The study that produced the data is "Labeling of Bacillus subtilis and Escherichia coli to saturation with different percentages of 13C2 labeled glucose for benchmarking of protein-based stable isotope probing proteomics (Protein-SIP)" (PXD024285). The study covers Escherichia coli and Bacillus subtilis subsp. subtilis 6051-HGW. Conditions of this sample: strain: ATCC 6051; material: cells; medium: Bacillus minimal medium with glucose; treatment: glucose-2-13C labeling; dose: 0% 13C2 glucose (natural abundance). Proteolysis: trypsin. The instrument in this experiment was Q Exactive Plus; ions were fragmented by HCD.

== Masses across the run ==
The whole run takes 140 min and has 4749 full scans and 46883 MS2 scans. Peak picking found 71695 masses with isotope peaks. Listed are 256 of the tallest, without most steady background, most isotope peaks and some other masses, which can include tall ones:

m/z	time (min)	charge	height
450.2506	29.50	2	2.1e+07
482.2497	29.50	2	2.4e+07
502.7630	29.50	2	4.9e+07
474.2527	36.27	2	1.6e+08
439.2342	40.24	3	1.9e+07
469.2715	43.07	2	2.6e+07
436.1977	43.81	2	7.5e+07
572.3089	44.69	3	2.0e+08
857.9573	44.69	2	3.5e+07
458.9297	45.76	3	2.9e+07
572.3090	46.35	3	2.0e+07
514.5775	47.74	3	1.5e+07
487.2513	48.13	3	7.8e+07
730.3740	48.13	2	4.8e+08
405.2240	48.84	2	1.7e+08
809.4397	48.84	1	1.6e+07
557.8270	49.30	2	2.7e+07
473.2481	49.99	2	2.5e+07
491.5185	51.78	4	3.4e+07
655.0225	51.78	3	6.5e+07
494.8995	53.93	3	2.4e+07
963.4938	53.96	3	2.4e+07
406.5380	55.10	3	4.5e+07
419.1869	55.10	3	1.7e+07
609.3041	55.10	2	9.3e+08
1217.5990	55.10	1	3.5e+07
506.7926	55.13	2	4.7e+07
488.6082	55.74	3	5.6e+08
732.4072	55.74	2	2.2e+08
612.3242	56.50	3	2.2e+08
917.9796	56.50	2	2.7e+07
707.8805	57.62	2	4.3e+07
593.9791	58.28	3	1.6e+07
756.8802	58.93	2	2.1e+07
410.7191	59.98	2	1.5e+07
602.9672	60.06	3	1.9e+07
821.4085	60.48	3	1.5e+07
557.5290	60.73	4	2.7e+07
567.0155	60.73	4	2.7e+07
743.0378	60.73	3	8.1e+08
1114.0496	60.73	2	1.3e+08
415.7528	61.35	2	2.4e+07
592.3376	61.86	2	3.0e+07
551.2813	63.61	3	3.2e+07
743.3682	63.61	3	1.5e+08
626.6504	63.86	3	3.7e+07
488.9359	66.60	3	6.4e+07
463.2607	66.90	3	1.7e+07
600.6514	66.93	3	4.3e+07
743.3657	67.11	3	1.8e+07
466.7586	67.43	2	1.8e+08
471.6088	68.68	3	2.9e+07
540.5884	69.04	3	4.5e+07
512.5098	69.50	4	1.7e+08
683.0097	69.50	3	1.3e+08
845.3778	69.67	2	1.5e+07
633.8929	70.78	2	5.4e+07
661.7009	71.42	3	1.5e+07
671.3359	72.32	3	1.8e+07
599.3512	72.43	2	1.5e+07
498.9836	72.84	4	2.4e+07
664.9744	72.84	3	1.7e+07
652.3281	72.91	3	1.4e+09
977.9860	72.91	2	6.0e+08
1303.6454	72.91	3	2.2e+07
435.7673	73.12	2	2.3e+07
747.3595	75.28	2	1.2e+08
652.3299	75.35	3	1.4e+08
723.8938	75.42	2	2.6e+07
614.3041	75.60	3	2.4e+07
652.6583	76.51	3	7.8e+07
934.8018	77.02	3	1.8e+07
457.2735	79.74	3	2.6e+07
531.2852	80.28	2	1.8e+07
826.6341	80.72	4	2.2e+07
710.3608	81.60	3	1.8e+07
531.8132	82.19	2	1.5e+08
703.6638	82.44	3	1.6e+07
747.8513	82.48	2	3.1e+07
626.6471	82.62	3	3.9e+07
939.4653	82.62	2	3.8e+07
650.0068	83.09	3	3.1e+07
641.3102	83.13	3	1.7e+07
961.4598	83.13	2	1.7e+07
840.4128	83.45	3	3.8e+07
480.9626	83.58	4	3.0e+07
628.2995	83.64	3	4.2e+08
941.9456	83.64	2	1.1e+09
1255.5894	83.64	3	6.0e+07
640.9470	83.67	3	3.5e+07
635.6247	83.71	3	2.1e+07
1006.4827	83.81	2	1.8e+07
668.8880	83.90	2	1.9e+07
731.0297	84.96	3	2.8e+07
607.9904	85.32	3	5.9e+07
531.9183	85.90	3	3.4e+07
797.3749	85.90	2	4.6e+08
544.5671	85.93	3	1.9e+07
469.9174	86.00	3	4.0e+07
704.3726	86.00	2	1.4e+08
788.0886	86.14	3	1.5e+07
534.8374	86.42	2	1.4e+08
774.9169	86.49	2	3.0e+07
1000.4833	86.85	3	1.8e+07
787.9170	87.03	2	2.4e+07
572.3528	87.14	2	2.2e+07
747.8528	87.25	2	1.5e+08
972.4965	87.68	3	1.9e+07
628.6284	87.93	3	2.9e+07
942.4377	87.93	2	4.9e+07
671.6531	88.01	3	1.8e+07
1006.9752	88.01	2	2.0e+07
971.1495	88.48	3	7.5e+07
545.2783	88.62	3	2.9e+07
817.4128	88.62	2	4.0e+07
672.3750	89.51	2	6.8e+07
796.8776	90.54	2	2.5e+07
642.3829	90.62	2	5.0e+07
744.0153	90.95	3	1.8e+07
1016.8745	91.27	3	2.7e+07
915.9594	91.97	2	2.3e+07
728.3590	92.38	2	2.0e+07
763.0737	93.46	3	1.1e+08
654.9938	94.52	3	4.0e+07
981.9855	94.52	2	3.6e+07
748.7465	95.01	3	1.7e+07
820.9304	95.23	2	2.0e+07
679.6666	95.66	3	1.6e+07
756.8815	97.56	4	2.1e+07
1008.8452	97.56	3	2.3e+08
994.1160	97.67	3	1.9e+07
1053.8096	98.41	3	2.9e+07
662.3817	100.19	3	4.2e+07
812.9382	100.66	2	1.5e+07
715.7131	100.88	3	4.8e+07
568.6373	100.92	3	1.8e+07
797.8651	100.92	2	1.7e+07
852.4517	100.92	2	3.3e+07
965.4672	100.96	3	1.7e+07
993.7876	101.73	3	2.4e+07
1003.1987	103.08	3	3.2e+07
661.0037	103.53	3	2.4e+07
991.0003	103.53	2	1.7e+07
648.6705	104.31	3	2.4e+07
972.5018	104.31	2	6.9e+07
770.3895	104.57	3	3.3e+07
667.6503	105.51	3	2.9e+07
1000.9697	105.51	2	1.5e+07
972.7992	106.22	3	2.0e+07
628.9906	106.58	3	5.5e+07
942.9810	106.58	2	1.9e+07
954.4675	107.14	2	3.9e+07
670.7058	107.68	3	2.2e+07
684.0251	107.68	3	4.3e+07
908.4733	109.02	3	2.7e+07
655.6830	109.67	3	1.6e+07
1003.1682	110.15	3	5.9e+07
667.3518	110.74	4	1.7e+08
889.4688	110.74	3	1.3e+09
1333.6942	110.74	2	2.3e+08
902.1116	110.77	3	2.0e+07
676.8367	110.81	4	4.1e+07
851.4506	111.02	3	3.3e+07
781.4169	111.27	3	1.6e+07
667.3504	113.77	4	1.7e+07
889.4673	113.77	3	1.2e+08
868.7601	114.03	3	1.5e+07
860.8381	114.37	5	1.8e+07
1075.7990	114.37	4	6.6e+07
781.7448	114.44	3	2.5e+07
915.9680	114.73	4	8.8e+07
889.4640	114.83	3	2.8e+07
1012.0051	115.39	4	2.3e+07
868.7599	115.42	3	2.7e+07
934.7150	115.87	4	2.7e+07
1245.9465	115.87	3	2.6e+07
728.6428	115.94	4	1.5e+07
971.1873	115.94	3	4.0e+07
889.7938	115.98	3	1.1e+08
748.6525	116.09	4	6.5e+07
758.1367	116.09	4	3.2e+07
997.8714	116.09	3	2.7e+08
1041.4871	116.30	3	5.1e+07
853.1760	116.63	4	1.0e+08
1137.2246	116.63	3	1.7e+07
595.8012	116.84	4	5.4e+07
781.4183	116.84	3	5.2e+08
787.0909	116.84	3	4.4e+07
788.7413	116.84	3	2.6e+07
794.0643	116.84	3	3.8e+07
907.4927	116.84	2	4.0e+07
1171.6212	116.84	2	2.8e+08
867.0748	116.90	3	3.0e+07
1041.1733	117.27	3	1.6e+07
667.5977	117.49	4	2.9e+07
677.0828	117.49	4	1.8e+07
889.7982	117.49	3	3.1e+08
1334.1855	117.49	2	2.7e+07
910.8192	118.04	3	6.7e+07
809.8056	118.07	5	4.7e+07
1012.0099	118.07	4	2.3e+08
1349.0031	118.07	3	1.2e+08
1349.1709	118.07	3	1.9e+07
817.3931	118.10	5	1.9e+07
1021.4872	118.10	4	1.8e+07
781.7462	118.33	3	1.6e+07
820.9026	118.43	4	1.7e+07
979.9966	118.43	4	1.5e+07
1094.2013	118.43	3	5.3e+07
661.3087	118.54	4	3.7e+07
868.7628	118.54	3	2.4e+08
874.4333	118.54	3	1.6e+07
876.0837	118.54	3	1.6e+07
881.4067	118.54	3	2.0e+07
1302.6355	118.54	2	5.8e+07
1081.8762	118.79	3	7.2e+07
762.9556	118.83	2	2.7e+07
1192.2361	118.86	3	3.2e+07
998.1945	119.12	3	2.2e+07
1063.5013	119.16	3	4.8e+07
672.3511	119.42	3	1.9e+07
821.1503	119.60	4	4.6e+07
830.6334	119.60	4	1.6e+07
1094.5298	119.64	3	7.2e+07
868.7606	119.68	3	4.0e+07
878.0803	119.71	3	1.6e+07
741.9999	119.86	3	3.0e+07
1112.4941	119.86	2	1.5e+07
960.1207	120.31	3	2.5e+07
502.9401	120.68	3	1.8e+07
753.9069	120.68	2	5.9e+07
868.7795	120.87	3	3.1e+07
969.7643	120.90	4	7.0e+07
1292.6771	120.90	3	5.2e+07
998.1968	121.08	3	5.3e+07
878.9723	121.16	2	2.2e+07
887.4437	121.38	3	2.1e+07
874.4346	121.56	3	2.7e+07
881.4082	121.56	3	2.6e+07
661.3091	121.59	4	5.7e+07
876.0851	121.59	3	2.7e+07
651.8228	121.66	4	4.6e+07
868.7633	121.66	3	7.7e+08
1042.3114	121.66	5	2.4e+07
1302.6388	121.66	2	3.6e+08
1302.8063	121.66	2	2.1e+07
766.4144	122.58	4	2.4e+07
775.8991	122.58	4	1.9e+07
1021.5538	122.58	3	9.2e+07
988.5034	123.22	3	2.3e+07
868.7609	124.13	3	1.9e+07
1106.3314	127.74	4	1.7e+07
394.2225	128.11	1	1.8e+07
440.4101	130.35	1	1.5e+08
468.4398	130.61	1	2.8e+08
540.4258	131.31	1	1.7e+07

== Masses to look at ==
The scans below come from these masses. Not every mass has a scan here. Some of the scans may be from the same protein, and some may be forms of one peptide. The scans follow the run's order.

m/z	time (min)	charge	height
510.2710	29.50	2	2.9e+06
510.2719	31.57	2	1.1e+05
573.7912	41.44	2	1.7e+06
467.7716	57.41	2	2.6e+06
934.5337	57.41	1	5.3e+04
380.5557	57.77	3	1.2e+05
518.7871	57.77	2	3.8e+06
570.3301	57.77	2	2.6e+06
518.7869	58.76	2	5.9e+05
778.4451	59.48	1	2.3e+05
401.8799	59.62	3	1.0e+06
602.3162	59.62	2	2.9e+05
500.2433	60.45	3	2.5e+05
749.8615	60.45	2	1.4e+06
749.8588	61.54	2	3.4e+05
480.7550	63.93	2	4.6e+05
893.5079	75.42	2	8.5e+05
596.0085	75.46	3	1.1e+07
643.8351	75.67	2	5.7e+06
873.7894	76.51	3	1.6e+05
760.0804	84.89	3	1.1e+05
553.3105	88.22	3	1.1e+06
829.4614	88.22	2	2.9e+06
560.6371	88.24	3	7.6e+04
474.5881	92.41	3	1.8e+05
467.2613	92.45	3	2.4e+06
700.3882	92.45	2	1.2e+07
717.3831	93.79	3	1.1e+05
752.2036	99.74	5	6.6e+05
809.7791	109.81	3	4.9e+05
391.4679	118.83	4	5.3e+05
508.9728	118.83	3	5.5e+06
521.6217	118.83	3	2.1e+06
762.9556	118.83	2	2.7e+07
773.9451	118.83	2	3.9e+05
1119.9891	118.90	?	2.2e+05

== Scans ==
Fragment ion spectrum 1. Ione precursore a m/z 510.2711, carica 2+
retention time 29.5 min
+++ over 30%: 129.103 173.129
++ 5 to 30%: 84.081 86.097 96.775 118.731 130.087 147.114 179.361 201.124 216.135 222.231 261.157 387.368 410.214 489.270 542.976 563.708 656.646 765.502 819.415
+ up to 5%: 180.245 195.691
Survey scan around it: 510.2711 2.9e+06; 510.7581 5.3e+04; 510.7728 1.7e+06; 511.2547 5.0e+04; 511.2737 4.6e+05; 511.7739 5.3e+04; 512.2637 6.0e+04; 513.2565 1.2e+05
Match: SISKDVENK
Confidence: very high
Other contenders: none close
Ion assignments: y(1) 147.11 | y(2) 261.16 | y(4) 489.27 | y(7)(2+) 410.21 | b(2) 201.12 | y(1)-H2O 129.10 | y(1)-NH3 130.09 | a(2) 173.13 | SK internal 216.14 | imm K-NH3 84.08 | imm L/I 86.10

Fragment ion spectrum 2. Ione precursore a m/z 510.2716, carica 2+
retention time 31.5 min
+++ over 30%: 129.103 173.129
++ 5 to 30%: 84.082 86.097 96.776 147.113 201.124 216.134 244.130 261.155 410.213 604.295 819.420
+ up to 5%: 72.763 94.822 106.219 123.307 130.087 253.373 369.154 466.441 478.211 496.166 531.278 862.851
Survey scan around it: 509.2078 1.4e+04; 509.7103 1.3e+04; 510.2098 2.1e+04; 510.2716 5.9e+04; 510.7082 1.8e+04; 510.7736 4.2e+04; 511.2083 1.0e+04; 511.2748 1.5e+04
The same precursor as scan 1, but 2 min later. Shared peaks include that scan's b(2), y(1), y(2) and y(7)(2+).
Match: SISKDVENK
Confidence: very high
Other contenders: none close
Ion assignments: y(1) 147.11 | y(2) 261.16 | y(5) 604.30 | y(7) 819.42 | y(7)(2+) 410.21 | b(2) 201.12 | b(5) 531.28 | y(1)-H2O 129.10 | y(1)-NH3 130.09 | y(2)-NH3 244.13 | a(2) 173.13 | SK internal 216.13 | imm K-NH3 84.08 | imm L/I 86.10

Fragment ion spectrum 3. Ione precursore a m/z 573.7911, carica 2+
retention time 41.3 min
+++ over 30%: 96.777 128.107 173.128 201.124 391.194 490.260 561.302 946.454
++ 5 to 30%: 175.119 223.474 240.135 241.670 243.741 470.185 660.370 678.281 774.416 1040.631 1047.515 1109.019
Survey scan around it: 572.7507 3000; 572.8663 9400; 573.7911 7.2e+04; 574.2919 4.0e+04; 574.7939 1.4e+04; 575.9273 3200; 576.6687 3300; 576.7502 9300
Match: VTGDNVAVTDR
Confidence: very high
Other contenders: none close
Ion assignments: y(1) 175.12 | y(3) 391.19 | y(4) 490.26 | y(5) 561.30 | y(6) 660.37 | y(7) 774.42 | y(9) 946.45 | y(10) 1047.52 | b(2) 201.12 | b(3)-H2O 240.14 | b(5)-NH3 470.19 | a(2) 173.13

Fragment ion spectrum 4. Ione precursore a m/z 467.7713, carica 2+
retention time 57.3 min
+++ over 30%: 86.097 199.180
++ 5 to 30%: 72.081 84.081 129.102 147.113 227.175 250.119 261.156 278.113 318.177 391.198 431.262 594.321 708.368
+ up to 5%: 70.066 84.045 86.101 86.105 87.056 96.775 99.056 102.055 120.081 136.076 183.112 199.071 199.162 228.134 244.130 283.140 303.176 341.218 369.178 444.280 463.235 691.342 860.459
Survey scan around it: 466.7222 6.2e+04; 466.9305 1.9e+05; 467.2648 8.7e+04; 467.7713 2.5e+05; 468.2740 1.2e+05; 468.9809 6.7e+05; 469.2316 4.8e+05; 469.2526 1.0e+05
Match: LLNYIGNK
Confidence: very high
Other contenders: none close
Ion assignments: y(1) 147.11 | y(2) 261.16 | y(3) 318.18 | y(4) 431.26 | y(5) 594.32 | y(6) 708.37 | b(2) 227.18 | b(3) 341.22 | y(1)-H2O 129.10 | y(2)-NH3 244.13 | y(6)-NH3 691.34 | a(2) 199.18 | LN internal 228.13 | NY-CO internal 250.12 | NY internal 278.11 | LNY internal 391.20 | imm K-NH3 84.08 | imm L/I 86.10 | imm N 87.06 | imm Y 136.08

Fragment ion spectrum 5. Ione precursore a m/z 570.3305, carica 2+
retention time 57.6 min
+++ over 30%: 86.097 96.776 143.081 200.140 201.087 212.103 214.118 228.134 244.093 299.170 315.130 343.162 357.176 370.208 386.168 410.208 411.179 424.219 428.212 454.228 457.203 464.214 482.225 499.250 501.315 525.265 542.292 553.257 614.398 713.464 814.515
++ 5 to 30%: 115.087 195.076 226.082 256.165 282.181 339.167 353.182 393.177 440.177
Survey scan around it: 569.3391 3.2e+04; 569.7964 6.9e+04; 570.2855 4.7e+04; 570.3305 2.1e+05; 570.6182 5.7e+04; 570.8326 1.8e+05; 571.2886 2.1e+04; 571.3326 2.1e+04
Match: NPNTVILVNR
Confidence: very high
Other contenders: none close
Ion assignments: y(4) 501.32 | y(5) 614.40 | y(6) 713.46 | y(7) 814.52 | b(2) 212.10 | b(2)-NH3 195.08 | imm L/I 86.10

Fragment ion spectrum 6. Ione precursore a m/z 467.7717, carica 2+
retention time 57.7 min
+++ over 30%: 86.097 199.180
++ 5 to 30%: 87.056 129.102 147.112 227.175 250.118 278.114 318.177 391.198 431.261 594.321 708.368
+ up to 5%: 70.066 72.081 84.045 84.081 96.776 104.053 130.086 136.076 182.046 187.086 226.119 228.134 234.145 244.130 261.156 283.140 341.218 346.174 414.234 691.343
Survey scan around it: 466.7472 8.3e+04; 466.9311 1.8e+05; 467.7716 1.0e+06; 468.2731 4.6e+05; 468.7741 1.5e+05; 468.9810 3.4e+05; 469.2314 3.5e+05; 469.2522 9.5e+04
Same precursor as scan 4 and at about the same time. Shared peaks include that scan's b(2), b(3), y(1), y(2), y(3), y(4), y(5) and y(6).
Match: LLNYIGNK
Confidence: very high
Other contenders: none close
Ion assignments: y(1) 147.11 | y(2) 261.16 | y(3) 318.18 | y(4) 431.26 | y(5) 594.32 | y(6) 708.37 | b(2) 227.18 | b(3) 341.22 | y(1)-H2O 129.10 | y(1)-NH3 130.09 | y(2)-NH3 244.13 | y(4)-NH3 414.23 | y(6)-NH3 691.34 | y(6)-NH3(2+) 346.17 | a(2) 199.18 | LN internal 228.13 | NY-CO internal 250.12 | NY internal 278.11 | LNY internal 391.20 | imm K-NH3 84.08 | imm L/I 86.10 | imm N 87.06 | imm Y 136.08

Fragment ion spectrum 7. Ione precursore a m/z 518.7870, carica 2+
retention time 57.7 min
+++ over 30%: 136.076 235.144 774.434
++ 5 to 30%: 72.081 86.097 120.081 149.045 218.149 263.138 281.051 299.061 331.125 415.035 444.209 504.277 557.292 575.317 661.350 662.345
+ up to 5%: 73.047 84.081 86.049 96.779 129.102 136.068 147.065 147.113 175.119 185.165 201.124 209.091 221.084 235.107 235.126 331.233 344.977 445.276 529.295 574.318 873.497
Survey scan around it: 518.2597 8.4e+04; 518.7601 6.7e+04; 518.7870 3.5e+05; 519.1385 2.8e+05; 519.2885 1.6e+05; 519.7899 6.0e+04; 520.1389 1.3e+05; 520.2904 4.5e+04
Match: YVLSENIAK
Confidence: very high
Other contenders: none close
Ion assignments: y(1) 147.11 | y(2) 218.15 | y(3) 331.23 | y(4) 445.28 | y(5) 574.32 | y(6) 661.35 | y(7) 774.43 | y(8) 873.50 | b(2) 263.14 | y(1)-H2O 129.10 | y(2)-NH3 201.12 | y(5)-NH3 557.29 | a(2) 235.14 | SEN internal 331.13 | LSEN internal 444.21 | imm V 72.08 | imm K-NH3 84.08 | imm L/I 86.10 | imm Y 136.08

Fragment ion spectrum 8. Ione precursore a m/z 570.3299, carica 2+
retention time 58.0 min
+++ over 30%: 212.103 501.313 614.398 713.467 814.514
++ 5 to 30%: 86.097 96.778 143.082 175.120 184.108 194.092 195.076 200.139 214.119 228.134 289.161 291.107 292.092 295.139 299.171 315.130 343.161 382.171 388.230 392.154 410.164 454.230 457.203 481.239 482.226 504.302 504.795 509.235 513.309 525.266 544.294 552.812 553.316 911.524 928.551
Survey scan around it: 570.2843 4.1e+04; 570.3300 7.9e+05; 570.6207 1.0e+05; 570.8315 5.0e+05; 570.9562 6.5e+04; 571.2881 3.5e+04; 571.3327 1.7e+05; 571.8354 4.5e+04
The same precursor as scan 5 and at about the same time. Recurring here: scan 5's b(2), y(4), y(5), y(6) and y(7).
Match: NPNTVILVNR
Confidence: very high
Other contenders: none close
Ion assignments: y(1) 175.12 | y(2) 289.16 | y(3) 388.23 | y(4) 501.31 | y(5) 614.40 | y(6) 713.47 | y(7) 814.51 | y(8) 928.55 | y(9)(2+) 513.31 | b(2) 212.10 | y(8)-NH3 911.52 | y(9)-H2O(2+) 504.30 | y(9)-NH3(2+) 504.80 | b(2)-H2O 194.09 | b(2)-NH3 195.08 | b(4)-NH3 410.16 | b(5)-NH3 509.24 | a(2) 184.11 | VN internal 214.12 | imm L/I 86.10

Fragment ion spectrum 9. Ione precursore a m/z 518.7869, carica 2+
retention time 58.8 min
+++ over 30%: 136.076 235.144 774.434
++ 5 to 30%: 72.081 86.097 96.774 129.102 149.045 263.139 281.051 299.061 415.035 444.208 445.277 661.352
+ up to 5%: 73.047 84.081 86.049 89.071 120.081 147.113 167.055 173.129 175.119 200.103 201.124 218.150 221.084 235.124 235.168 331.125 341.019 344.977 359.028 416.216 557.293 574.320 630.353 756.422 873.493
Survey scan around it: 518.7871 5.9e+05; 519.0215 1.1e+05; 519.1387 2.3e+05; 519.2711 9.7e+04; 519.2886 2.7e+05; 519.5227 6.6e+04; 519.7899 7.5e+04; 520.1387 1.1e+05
The same precursor as scan 7. Recurring here: that scan's b(2), y(1), y(2), y(4), y(5), y(6) and y(7).
Match: YVLSENIAK
Confidence: very high
Other contenders: none close
Ion assignments: y(1) 147.11 | y(2) 218.15 | y(4) 445.28 | y(5) 574.32 | y(6) 661.35 | y(7) 774.43 | b(2) 263.14 | y(1)-H2O 129.10 | y(2)-NH3 201.12 | y(5)-NH3 557.29 | y(7)-H2O 756.42 | a(2) 235.14 | SEN internal 331.13 | LSEN internal 444.21 | imm V 72.08 | imm K-NH3 84.08 | imm L/I 86.10 | imm Y 136.08

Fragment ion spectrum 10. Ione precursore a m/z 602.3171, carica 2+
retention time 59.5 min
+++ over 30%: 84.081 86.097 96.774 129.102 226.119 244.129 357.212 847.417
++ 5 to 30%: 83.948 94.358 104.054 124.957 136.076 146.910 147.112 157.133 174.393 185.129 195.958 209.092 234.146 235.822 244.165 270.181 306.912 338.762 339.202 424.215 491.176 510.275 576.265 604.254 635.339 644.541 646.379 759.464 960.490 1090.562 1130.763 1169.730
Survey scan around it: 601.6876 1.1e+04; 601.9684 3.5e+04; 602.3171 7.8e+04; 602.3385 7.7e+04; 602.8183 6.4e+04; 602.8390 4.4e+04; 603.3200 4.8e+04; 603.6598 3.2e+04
Match: DKLPDYDLPK
Confidence: very high
Other contenders: none close
Ion assignments: y(1) 147.11 | y(2) 244.17 | y(5) 635.34 | y(7) 847.42 | y(7)(2+) 424.22 | b(2) 244.13 | b(3) 357.21 | y(1)-H2O 129.10 | b(2)-H2O 226.12 | b(3)-H2O 339.20 | PDYD internal 491.18 | imm K-NH3 84.08 | imm L/I 86.10 | imm Y 136.08

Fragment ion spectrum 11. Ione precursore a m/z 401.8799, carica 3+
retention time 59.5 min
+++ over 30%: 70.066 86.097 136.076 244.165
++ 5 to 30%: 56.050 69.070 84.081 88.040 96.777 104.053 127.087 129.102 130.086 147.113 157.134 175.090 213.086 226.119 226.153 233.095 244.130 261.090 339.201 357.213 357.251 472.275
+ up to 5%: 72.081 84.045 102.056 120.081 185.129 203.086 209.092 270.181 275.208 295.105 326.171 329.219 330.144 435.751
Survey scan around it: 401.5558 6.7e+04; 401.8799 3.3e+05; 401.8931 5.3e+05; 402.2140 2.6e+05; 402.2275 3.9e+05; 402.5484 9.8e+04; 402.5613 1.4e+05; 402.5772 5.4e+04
The same neutral mass as scan 10, at another charge and at about the same time. The peaks in common include scan 10's b(2), b(3), y(1) and y(2).
Match: DKLPDYDLPK
Confidence: very high
Other contenders: none close
Ion assignments: y(1) 147.11 | y(2) 244.17 | y(3) 357.25 | y(4) 472.28 | b(2) 244.13 | b(3) 357.21 | y(1)-H2O 129.10 | y(1)-NH3 130.09 | y(2)-H2O 226.15 | b(2)-H2O 226.12 | b(3)-H2O 339.20 | a(1) 88.04 | a(3) 329.22 | PD internal 213.09 | LPD internal 326.17 | imm P 70.07 | imm K-NH3 84.08 | imm L/I 86.10 | imm Y 136.08

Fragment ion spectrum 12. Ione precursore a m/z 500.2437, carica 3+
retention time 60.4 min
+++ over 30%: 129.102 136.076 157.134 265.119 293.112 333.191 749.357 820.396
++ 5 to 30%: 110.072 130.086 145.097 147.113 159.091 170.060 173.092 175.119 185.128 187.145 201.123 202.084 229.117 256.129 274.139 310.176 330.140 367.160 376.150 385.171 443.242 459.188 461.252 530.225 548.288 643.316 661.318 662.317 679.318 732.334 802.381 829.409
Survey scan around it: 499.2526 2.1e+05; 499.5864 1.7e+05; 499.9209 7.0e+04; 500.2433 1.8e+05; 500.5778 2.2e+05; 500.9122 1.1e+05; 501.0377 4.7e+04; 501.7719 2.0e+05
Match: YETATLASNSQWK
Confidence: very high
Other contenders: none close
Ion assignments: y(1) 147.11 | y(2) 333.19 | y(3) 461.25 | y(4) 548.29 | y(5) 662.32 | y(6) 749.36 | y(7) 820.40 | b(2) 293.11 | y(1)-H2O 129.10 | y(1)-NH3 130.09 | y(3)-H2O 443.24 | y(6)-NH3 732.33 | y(7)-H2O 802.38 | b(3)-H2O 376.15 | b(6)-H2O 661.32 | a(2) 265.12 | TA-CO internal 145.10 | LA-CO internal 157.13 | TA internal 173.09 | LA internal 185.13 | SN internal 202.08 | TAT-H2O internal 256.13 | TAT internal 274.14 | NSQ internal 330.14 | imm Y 136.08 | imm W 159.09

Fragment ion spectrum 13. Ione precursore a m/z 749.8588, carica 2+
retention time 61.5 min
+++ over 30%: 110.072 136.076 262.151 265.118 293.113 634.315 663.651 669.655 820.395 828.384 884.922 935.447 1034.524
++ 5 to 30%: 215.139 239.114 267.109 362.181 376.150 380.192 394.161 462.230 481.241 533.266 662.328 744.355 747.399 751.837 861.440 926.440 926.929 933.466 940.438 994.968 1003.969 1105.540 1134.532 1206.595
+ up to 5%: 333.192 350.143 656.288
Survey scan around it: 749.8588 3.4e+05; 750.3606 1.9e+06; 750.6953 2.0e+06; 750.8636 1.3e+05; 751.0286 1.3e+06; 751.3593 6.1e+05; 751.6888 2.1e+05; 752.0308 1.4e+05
The same neutral mass as scan 12, in a different charge state. The peaks in common include scan 12's b(2), y(2), y(5) and y(7).
Match: YETATLASNSQWK
Confidence: very high
Other contenders: none close
Ion assignments: y(2) 333.19 | y(5) 662.33 | y(7) 820.40 | y(9) 1034.52 | b(2) 293.11 | b(3) 394.16 | b(3)-H2O 376.15 | a(2) 265.12 | imm Y 136.08

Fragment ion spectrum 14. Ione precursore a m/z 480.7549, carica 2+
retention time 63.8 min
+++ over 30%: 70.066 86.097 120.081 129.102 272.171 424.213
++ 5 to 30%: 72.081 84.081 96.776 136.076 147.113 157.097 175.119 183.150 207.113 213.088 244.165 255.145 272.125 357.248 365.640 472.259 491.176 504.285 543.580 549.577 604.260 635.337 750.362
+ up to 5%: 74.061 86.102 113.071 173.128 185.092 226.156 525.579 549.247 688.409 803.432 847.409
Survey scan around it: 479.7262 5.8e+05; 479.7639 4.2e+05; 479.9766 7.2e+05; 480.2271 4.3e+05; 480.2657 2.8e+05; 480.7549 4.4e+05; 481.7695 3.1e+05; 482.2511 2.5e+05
Against scan 11, this peptide measures about 243.12 Da lighter. The peaks in common include scan 11's y(1), y(2) and y(3).
Match: LPDYDLPK
Confidence: very high
Other contenders: none close
Ion assignments: y(1) 147.11 | y(2) 244.17 | y(3) 357.25 | y(5) 635.34 | y(6) 750.36 | y(7) 847.41 | y(7)(2+) 424.21 | b(5) 604.26 | y(1)-H2O 129.10 | y(2)-H2O 226.16 | a(2) 183.15 | PD-CO internal 185.09 | PD internal 213.09 | PDYD internal 491.18 | imm P 70.07 | imm K-NH3 84.08 | imm L/I 86.10 | imm Y 136.08

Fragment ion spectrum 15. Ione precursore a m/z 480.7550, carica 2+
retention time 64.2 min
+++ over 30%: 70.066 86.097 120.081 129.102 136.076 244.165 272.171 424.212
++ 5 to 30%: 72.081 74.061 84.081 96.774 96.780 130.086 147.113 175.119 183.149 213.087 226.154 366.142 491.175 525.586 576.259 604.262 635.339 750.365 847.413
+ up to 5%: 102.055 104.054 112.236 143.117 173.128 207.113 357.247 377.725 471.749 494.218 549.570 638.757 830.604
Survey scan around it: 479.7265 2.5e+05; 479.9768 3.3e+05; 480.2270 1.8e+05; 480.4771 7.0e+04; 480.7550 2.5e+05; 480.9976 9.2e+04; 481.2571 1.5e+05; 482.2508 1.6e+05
Same precursor as scan 14 and at about the same time. Shared peaks include that scan's b(5), y(1), y(2), y(3), y(5), y(6), y(7) and y(7)(2+).
Match: LPDYDLPK
Confidence: very high
Other contenders: none close
Ion assignments: y(1) 147.11 | y(2) 244.17 | y(3) 357.25 | y(5) 635.34 | y(6) 750.37 | y(7) 847.41 | y(7)(2+) 424.21 | b(5) 604.26 | y(1)-H2O 129.10 | y(1)-NH3 130.09 | y(2)-H2O 226.15 | a(2) 183.15 | prec-H2O(2+) 471.75 | PD internal 213.09 | PDYD internal 491.18 | imm P 70.07 | imm K-NH3 84.08 | imm L/I 86.10 | imm Y 136.08

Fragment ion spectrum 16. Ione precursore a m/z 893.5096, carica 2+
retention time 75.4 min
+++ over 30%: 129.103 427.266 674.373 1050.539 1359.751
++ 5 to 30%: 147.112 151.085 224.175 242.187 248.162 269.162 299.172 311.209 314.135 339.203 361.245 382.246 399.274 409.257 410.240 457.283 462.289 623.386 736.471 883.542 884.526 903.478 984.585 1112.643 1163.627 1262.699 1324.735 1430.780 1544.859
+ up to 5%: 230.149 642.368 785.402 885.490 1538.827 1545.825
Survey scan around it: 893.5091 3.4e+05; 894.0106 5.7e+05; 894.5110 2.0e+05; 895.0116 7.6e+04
Match: KLNAPVLFTQPDTLTK
Confidence: very high
Other contenders: none close
Ion assignments: y(1) 147.11 | y(2) 248.16 | y(3) 361.25 | y(4) 462.29 | y(6) 674.37 | y(8) 903.48 | y(9) 1050.54 | y(10) 1163.63 | y(11) 1262.70 | y(12) 1359.75 | y(13) 1430.78 | b(2) 242.19 | b(4) 427.27 | b(6) 623.39 | b(7) 736.47 | b(8) 883.54 | b(9) 984.59 | b(10) 1112.64 | b(12) 1324.74 | y(1)-H2O 129.10 | y(2)-H2O 230.15 | y(7)-NH3 785.40 | b(2)-H2O 224.18 | b(3)-NH3 339.20 | b(4)-H2O 409.26 | b(4)-NH3 410.24 | a(4) 399.27 | LNA internal 299.17 | PDT internal 314.14 | PVLF internal 457.28

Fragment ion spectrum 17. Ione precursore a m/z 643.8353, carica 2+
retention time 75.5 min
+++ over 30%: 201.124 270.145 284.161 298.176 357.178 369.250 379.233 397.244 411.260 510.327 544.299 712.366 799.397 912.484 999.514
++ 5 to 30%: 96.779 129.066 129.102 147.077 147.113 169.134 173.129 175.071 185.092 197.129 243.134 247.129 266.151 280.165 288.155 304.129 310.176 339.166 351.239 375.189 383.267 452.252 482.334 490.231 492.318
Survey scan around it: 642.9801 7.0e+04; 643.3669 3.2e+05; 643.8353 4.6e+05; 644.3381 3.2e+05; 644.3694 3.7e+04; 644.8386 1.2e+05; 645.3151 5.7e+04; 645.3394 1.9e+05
Match: SSISLSPTGFYK
Confidence: very high
Other contenders: none close
Ion assignments: y(1) 147.11 | y(2) 310.18 | y(6) 712.37 | y(7) 799.40 | y(8) 912.48 | y(9) 999.51 | b(2) 175.07 | b(3) 288.16 | b(4) 375.19 | y(1)-H2O 129.10 | b(3)-H2O 270.15 | b(4)-H2O 357.18 | a(2) 147.08 | SI-CO internal 173.13 | SP internal 185.09 | SI internal 201.12 | LSP-H2O internal 280.17 | LSP internal 298.18

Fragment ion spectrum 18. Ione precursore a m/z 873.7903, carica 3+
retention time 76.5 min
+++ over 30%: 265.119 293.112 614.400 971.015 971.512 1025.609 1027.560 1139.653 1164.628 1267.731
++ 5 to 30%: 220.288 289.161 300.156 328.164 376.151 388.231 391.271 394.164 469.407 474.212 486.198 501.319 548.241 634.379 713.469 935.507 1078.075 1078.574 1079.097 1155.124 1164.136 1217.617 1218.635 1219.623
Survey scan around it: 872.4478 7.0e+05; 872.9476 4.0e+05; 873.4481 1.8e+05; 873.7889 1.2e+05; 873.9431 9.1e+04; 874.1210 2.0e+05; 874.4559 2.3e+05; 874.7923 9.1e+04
Compared with scan 5, this peptide measures about 1479.70 Da heavier. Shared peaks include that scan's y(4), y(5) and y(6).
Match: YETATLASNSQWKNPNTVILVNR
Confidence: very high
Other contenders: none close
Ion assignments: y(2) 289.16 | y(3) 388.23 | y(4) 501.32 | y(5) 614.40 | y(6) 713.47 | y(9) 1025.61 | y(10) 1139.65 | y(11) 1267.73 | y(11)(2+) 634.38 | y(16)(2+) 935.51 | y(17)(2+) 971.02 | y(18)(2+) 1027.56 | y(19)(2+) 1078.08 | y(21)(2+) 1164.14 | b(2) 293.11 | b(3) 394.16 | y(21)-H2O(2+) 1155.12 | y(22)-H2O(2+) 1219.62 | b(3)-H2O 376.15 | b(5)-H2O 548.24 | a(2) 265.12 | y(17)(2+) 13C 971.51 | y(19)(2+) 13C 1078.57 | y(21)(2+) 13C 1164.63

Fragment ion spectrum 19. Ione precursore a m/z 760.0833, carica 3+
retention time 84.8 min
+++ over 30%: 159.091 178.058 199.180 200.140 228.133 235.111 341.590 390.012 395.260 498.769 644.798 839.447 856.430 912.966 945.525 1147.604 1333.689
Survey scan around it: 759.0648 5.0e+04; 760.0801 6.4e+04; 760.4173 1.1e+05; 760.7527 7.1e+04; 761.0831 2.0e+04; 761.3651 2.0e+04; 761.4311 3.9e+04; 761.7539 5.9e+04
Match: QVIIIGSSFSVSDSVENQIKK
Confidence: high
Other contenders: none close
Ion assignments: y(10) 1147.60 | y(16)(2+) 856.43 | y(17)(2+) 912.97 | b(2) 228.13 | b(9) 945.53 | b(13) 1333.69 | a(2) 200.14

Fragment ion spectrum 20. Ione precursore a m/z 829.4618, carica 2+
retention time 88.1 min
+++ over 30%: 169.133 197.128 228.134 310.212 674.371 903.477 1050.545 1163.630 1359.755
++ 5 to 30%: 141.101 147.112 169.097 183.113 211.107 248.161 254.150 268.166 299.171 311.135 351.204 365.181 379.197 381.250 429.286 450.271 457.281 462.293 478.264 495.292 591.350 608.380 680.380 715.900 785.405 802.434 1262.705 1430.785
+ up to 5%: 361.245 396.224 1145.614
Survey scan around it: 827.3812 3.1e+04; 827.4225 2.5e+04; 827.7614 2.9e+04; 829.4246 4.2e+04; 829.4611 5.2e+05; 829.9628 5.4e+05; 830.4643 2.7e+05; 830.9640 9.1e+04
Relative to scan 16, the neutral mass is about 128.10 Da lighter. Recurring here: that scan's y(4), y(6), y(8), y(9), y(10), y(11), y(12) and y(13). Moved by the same mass: that scan's b(4) to 299.17 (b(3) here), b(6) to 495.29 (b(5) here), b(7) to 608.38 (b(6) here).
Match: LNAPVLFTQPDTLTK
Confidence: very high
Other contenders: none close
Ion assignments: y(1) 147.11 | y(2) 248.16 | y(3) 361.25 | y(4) 462.29 | y(6) 674.37 | y(7) 802.43 | y(8) 903.48 | y(9) 1050.55 | y(10) 1163.63 | y(11) 1262.71 | y(12) 1359.76 | y(12)(2+) 680.38 | y(13) 1430.79 | y(13)(2+) 715.90 | b(2) 228.13 | b(3) 299.17 | b(4) 396.22 | b(5) 495.29 | b(6) 608.38 | y(7)-NH3 785.41 | y(10)-H2O 1145.61 | b(2)-NH3 211.11 | b(4)-NH3 379.20 | b(5)-NH3 478.26 | b(6)-NH3 591.35 | AP-CO internal 141.10 | AP internal 169.10 | PV-CO internal 169.13 | PV internal 197.13 | APV internal 268.17 | PVL internal 310.21 | APVL internal 381.25 | PVLF internal 457.28

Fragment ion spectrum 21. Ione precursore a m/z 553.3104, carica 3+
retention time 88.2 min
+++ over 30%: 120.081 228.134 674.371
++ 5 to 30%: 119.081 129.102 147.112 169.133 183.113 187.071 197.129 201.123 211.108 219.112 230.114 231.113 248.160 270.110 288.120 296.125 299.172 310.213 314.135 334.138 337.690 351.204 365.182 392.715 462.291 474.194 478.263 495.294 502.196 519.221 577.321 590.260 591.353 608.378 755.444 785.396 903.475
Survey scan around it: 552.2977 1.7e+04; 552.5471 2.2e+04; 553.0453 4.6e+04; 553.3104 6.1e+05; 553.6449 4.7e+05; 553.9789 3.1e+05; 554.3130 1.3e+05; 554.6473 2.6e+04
Same neutral mass as scan 20, in a different charge state and at about the same time. Recurring here: that scan's b(3), b(5), b(6), y(1), y(2), y(4), y(6) and y(8).
Match: LNAPVLFTQPDTLTK
Confidence: very high
Other contenders: none close
Ion assignments: y(1) 147.11 | y(2) 248.16 | y(4) 462.29 | y(5) 577.32 | y(6) 674.37 | y(6)(2+) 337.69 | y(8) 903.48 | b(2) 228.13 | b(3) 299.17 | b(5) 495.29 | b(6) 608.38 | b(7) 755.44 | y(1)-H2O 129.10 | y(7)-NH3 785.40 | y(7)-H2O(2+) 392.72 | b(2)-NH3 211.11 | b(5)-NH3 478.26 | b(6)-NH3 591.35 | PV-CO internal 169.13 | PV internal 197.13 | TQ internal 230.11 | PDT-H2O internal 296.13 | PVL internal 310.21 | PDT internal 314.14 | imm F 120.08

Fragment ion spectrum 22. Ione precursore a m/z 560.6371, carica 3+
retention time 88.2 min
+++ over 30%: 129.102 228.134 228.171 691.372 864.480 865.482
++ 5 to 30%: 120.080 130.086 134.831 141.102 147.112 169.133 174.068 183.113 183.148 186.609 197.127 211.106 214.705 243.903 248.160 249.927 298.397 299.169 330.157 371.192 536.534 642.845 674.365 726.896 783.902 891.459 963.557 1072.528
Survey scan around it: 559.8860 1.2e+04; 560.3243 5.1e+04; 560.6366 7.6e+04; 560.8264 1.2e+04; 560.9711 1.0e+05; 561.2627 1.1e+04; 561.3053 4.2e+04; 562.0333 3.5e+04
Relative to scan 21, the neutral mass is about 21.98 Da heavier. Recurring here: scan 21's b(2), b(3), y(1) and y(2).
Match: LNAPVLFTQPDTLTK and a sodium ion in place of a proton (+21.982 Da), position not fixed by the fragments
Confidence: high
Other contenders: none close
Ion assignments: y(1) 147.11 | y(2) 248.16 | y(9) 1072.53 | y(11)(2+) 642.85 | y(12)(2+) 691.37 | y(13)(2+) 726.90 | y(14)(2+) 783.90 | b(2) 228.13 | b(3) 299.17 | y(1)-H2O 129.10 | y(1)-NH3 130.09 | b(2)-NH3 211.11 | imm F 120.08

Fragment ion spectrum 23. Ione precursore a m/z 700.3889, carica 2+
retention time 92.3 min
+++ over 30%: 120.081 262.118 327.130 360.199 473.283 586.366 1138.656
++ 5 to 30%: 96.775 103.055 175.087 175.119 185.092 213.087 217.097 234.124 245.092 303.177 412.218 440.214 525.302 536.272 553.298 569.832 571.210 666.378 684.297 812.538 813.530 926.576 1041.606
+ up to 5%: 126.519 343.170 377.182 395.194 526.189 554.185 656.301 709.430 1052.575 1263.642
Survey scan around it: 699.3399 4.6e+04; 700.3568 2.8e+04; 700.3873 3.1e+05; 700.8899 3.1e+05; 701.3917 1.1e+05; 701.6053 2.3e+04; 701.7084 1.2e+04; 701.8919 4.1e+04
Match: FNPDNILIIGGAR
Confidence: very high
Other contenders: none close
Ion assignments: y(1) 175.12 | y(3) 303.18 | y(4) 360.20 | y(5) 473.28 | y(6) 586.37 | y(8) 812.54 | y(9) 926.58 | y(10) 1041.61 | y(11) 1138.66 | y(11)(2+) 569.83 | b(2) 262.12 | y(4)-NH3 343.17 | b(2)-NH3 245.09 | b(5)-NH3 571.21 | b(6)-NH3 684.30 | a(2) 234.12 | PD-CO internal 185.09 | PD internal 213.09 | NPD internal 327.13 | PDNI internal 440.21 | PDNIL internal 553.30 | PDNILI internal 666.38 | imm F 120.08

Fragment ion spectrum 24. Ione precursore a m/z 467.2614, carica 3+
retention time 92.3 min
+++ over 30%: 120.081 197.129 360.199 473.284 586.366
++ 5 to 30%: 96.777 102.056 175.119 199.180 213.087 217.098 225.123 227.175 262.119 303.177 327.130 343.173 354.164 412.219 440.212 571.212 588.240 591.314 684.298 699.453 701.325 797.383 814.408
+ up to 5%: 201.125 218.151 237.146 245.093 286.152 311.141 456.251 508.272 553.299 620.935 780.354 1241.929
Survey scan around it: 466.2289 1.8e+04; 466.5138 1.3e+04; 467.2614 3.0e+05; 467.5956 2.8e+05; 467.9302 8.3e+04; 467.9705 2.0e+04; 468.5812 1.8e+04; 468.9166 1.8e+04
The same neutral mass as scan 23, at another charge and at about the same time. The peaks in common include that scan's b(2), y(1), y(3), y(4), y(5) and y(6).
Match: FNPDNILIIGGAR
Confidence: very high
Other contenders: none close
Ion assignments: y(1) 175.12 | y(3) 303.18 | y(4) 360.20 | y(5) 473.28 | y(5)(2+) 237.15 | y(6) 586.37 | y(7) 699.45 | b(2) 262.12 | b(5) 588.24 | b(6) 701.33 | b(7) 814.41 | y(3)-NH3 286.15 | y(4)-NH3 343.17 | b(2)-NH3 245.09 | b(5)-NH3 571.21 | b(6)-NH3 684.30 | b(7)-NH3 797.38 | IL-CO internal 199.18 | PD internal 213.09 | IL internal 227.18 | NPD internal 327.13 | PDNI internal 440.21 | PDNIL internal 553.30 | imm F 120.08

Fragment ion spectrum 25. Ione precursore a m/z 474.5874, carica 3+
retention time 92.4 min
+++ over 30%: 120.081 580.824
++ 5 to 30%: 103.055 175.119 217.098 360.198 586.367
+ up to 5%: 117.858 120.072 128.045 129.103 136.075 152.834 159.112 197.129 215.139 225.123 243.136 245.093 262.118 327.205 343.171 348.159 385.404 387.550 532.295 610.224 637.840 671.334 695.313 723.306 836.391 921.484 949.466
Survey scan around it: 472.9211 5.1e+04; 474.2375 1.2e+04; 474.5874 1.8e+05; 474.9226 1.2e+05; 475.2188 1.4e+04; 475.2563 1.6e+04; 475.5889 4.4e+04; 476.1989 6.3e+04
Compared with scan 23, this peptide measures about 21.98 Da heavier. Recurring here: that scan's b(2), y(1), y(4) and y(6). Moved by the same mass, divided by the ion's charge: scan 23's y(11)(2+) to 580.82.
Match: FNPDNILIIGGAR with a sodium ion in place of a proton (+21.982 Da); the site is not settled
Confidence: high
Other contenders: none close
Ion assignments: y(1) 175.12 | y(4) 360.20 | y(6) 586.37 | y(10)(2+) 532.30 | y(11)(2+) 580.82 | y(11)(3+) 387.55 | y(12)(2+) 637.84 | b(2) 262.12 | b(5) 610.22 | b(6) 723.31 | b(7) 836.39 | b(8) 949.47 | y(4)-NH3 343.17 | b(2)-NH3 245.09 | a(6) 695.31 | a(8) 921.48 | imm F 120.08

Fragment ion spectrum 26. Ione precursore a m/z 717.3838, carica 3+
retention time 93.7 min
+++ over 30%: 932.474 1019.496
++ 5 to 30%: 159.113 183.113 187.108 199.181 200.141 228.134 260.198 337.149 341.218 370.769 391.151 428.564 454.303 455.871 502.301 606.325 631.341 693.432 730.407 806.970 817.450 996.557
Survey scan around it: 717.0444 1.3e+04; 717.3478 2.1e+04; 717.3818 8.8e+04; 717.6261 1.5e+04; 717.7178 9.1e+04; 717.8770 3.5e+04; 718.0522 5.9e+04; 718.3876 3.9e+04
Match: QVIIIGSSFSVSDSVENQIK
Confidence: very high
Other contenders: none close
Ion assignments: y(2) 260.20 | y(4) 502.30 | y(5) 631.34 | y(6) 730.41 | y(7) 817.45 | y(8) 932.47 | y(9) 1019.50 | b(2) 228.13 | b(3) 341.22 | b(4) 454.30 | b(7)-H2O 693.43 | a(2) 200.14 | SV-CO internal 159.11 | SV internal 187.11

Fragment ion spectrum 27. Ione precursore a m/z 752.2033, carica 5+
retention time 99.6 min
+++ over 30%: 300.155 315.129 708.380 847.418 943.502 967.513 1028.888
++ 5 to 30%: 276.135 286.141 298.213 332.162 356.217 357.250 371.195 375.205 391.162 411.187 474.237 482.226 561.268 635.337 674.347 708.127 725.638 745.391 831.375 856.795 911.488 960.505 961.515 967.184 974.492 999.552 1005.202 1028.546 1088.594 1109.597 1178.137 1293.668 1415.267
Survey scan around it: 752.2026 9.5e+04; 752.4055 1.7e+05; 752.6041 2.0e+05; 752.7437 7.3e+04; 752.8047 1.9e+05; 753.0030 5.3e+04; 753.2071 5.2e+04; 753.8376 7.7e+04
Compared with scan 15, this peptide measures about 2796.48 Da heavier. The peaks in common include scan 15's y(3), y(5) and y(7).
Match: VFQDALAIAPYAAAHGYPILLTEKDKLPDYDLPK
Confidence: high
Other contenders: none close
Ion assignments: y(3) 357.25 | y(5) 635.34 | y(7) 847.42 | y(8) 960.51 | y(9) 1088.59 | y(17)(2+) 999.55 | y(19)(2+) 1109.60 | y(20)(2+) 1178.14 | y(23)(3+) 856.80 | y(25)(3+) 943.50 | y(26)(3+) 967.18 | y(28)(3+) 1028.55 | b(3) 375.21 | b(5) 561.27 | b(6) 674.35 | b(7) 745.39 | b(9)-H2O 911.49 | FQ internal 276.14 | LAI internal 298.21 | DAL internal 300.16 | QDA internal 315.13 | APY internal 332.16 | DALA internal 371.20 | FQD internal 391.16 | PYAAA internal 474.24 | y(8) 13C 961.52 | y(26)(3+) 13C 967.51 | y(28)(3+) 13C 1028.89

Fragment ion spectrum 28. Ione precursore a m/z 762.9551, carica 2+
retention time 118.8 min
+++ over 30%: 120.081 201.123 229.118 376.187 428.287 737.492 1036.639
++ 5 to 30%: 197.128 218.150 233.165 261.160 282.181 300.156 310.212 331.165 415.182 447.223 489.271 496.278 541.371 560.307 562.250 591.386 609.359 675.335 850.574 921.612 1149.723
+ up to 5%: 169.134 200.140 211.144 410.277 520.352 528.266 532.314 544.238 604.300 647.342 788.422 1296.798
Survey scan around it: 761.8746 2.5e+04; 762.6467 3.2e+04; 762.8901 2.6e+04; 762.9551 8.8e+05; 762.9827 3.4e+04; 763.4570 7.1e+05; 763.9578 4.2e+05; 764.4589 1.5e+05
Match: DIFIDALPVIPLAK
Confidence: very high
Other contenders: none close
Ion assignments: y(2) 218.15 | y(4) 428.29 | y(5) 541.37 | y(7) 737.49 | y(8) 850.57 | y(9) 921.61 | y(10) 1036.64 | y(11) 1149.72 | y(12) 1296.80 | b(2) 229.12 | b(3) 376.19 | b(4) 489.27 | b(5) 604.30 | b(6) 675.34 | b(7) 788.42 | y(2)-H2O 200.14 | y(4)-H2O 410.28 | a(2) 201.12 | a(6) 647.34 | PV-CO internal 169.13 | PV internal 197.13 | LP internal 211.14 | IF-CO internal 233.17 | IF internal 261.16 | ALP internal 282.18 | IDA internal 300.16 | LPV internal 310.21 | FIDA internal 447.22 | PVIPL internal 520.35 | PVIPLA internal 591.39 | imm F 120.08

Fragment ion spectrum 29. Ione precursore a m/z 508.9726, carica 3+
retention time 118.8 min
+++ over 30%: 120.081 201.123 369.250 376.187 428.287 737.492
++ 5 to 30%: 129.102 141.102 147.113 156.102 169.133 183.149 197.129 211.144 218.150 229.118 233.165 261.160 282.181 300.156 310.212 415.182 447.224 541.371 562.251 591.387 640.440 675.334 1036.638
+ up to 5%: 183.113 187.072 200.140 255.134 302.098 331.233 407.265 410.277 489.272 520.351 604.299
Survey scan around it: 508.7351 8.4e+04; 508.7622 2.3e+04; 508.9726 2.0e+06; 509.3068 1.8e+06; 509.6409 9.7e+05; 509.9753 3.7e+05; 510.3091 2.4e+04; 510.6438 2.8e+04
The same neutral mass as scan 28, in a different charge state and at about the same time. The peaks in common include that scan's b(4), b(5), b(6), y(2), y(4), y(5), y(7) and y(10).
Match: DIFIDALPVIPLAK
Confidence: very high
Other contenders: none close
Ion assignments: y(1) 147.11 | y(2) 218.15 | y(3) 331.23 | y(4) 428.29 | y(5) 541.37 | y(6) 640.44 | y(7) 737.49 | y(7)(2+) 369.25 | y(10) 1036.64 | b(2) 229.12 | b(3) 376.19 | b(4) 489.27 | b(5) 604.30 | b(6) 675.33 | y(1)-H2O 129.10 | y(2)-H2O 200.14 | y(4)-H2O 410.28 | a(2) 201.12 | PV-CO internal 169.13 | LP-CO internal 183.15 | DA internal 187.07 | PV internal 197.13 | LP internal 211.14 | IF-CO internal 233.17 | IF internal 261.16 | ALP internal 282.18 | IDA internal 300.16 | LPV internal 310.21 | PVIP internal 407.27 | FIDA internal 447.22 | PVIPL internal 520.35 | PVIPLA internal 591.39 | imm F 120.08

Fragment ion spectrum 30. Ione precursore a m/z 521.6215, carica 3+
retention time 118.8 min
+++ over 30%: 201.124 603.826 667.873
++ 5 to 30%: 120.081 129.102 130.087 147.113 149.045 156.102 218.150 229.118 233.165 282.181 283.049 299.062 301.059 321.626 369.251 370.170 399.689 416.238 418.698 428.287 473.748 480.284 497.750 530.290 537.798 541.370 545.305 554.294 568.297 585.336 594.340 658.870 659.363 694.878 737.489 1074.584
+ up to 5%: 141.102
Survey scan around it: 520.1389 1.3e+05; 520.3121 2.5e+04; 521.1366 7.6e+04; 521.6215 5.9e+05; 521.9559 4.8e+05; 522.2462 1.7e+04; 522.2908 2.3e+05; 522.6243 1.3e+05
Against scan 29, this peptide measures about 37.95 Da heavier. Recurring here: that scan's b(2), y(1), y(2), y(4), y(5), y(7) and y(7)(2+). Moved by the same mass: scan 29's y(10) to 1074.58.
Match: DIFIDALPVIPLAK + a calcium ion in place of two protons (+37.947 Da) (site open)
Confidence: high
Other contenders: none close
Ion assignments: y(1) 147.11 | y(2) 218.15 | y(4) 428.29 | y(5) 541.37 | y(7) 737.49 | y(7)(2+) 369.25 | y(10) 1074.58 | y(10)(2+) 537.80 | y(11)(2+) 594.34 | y(12)(2+) 667.87 | b(2) 229.12 | y(1)-H2O 129.10 | y(1)-NH3 130.09 | y(11)-H2O(2+) 585.34 | y(12)-H2O(2+) 658.87 | y(12)-NH3(2+) 659.36 | a(2) 201.12 | ALP internal 282.18 | imm F 120.08

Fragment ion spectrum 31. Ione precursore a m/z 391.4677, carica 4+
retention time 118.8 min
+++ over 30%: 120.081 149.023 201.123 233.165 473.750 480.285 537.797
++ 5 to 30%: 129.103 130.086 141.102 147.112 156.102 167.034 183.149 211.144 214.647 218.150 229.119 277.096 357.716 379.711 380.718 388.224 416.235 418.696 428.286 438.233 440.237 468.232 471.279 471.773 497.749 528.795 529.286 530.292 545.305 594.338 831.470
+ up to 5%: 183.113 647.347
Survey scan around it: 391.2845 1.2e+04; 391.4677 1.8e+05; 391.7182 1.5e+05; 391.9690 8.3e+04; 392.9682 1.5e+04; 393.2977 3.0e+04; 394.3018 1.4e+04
Same neutral mass and time as scan 30, whose b(2), y(2), y(4), y(10)(2+) and y(11)(2+) are here too. So it is probably the same peptide, though this scan can't settle it alone.
Match: no reliable match

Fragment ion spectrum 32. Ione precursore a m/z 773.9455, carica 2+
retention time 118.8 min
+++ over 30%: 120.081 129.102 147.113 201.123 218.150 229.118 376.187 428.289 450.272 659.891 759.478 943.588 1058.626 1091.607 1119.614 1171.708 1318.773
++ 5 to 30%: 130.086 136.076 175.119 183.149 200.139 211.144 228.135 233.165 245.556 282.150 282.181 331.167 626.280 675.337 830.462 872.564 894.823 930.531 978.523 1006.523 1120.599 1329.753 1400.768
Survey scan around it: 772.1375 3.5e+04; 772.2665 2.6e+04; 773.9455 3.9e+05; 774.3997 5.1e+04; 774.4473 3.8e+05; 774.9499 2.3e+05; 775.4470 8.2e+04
Match: unidentified

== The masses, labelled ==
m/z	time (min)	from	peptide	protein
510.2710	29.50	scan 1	SISKDVENK	lytB
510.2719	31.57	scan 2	SISKDVENK	lytB
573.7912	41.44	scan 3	VTGDNVAVTDR	lytB
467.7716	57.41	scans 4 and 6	LLNYIGNK	lytB
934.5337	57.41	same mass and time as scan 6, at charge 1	LLNYIGNK	lytB
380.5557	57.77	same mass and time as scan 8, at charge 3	NPNTVILVNR	lytB
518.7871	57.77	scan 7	YVLSENIAK	lytB
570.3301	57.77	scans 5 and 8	NPNTVILVNR	lytB
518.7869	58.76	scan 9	YVLSENIAK	lytB
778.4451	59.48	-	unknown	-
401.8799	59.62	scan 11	DKLPDYDLPK	lytB
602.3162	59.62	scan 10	DKLPDYDLPK	lytB
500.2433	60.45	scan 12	YETATLASNSQWK	lytB
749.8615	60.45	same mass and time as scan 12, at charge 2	YETATLASNSQWK	lytB
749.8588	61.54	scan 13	YETATLASNSQWK	lytB
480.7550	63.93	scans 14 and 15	LPDYDLPK	lytB
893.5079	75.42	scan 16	KLNAPVLFTQPDTLTK	lytB
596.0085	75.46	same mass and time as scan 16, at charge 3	KLNAPVLFTQPDTLTK	lytB
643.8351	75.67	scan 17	SSISLSPTGFYK	lytB
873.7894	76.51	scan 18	YETATLASNSQWKNPNTVILVNR	lytB
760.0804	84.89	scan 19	QVIIIGSSFSVSDSVENQIKK	lytB
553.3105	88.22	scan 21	LNAPVLFTQPDTLTK	lytB
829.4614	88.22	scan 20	LNAPVLFTQPDTLTK	lytB
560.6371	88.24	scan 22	LNAPVLFTQPDTLTK with a sodium ion in place of a proton (+21.982 Da) (unlocalised)	lytB
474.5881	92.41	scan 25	FNPDNILIIGGAR with a sodium ion in place of a proton (+21.982 Da); the site is not settled	lytB
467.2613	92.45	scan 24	FNPDNILIIGGAR	lytB
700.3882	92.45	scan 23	FNPDNILIIGGAR	lytB
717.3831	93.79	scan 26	QVIIIGSSFSVSDSVENQIK	lytB
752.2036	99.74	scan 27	VFQDALAIAPYAAAHGYPILLTEKDKLPDYDLPK	lytB
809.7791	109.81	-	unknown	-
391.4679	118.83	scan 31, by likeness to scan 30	DIFIDALPVIPLAK with a calcium ion in place of two protons (+37.947 Da) (unlocalised)	lytB
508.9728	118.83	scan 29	DIFIDALPVIPLAK	lytB
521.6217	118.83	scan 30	DIFIDALPVIPLAK and a calcium ion in place of two protons (+37.947 Da), position not fixed by the fragments	lytB
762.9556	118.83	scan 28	DIFIDALPVIPLAK	lytB
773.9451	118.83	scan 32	unknown	-
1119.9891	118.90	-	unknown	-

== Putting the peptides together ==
- Scans 1, 2, 3, 4, 5, 6, 7, 8, 9, 10, 11, 12, 13, 14, 15, 16, 17, 18, 19, 20, 21, 22, 23, 24, 25, 26, 27, 28, 29 and 30: 17 peptides of Amidase enhancer (lytB, Q02113). These scans cover residues 34-64, 71-123, 132-153, 169-177 and 192-246 of its 705 residues.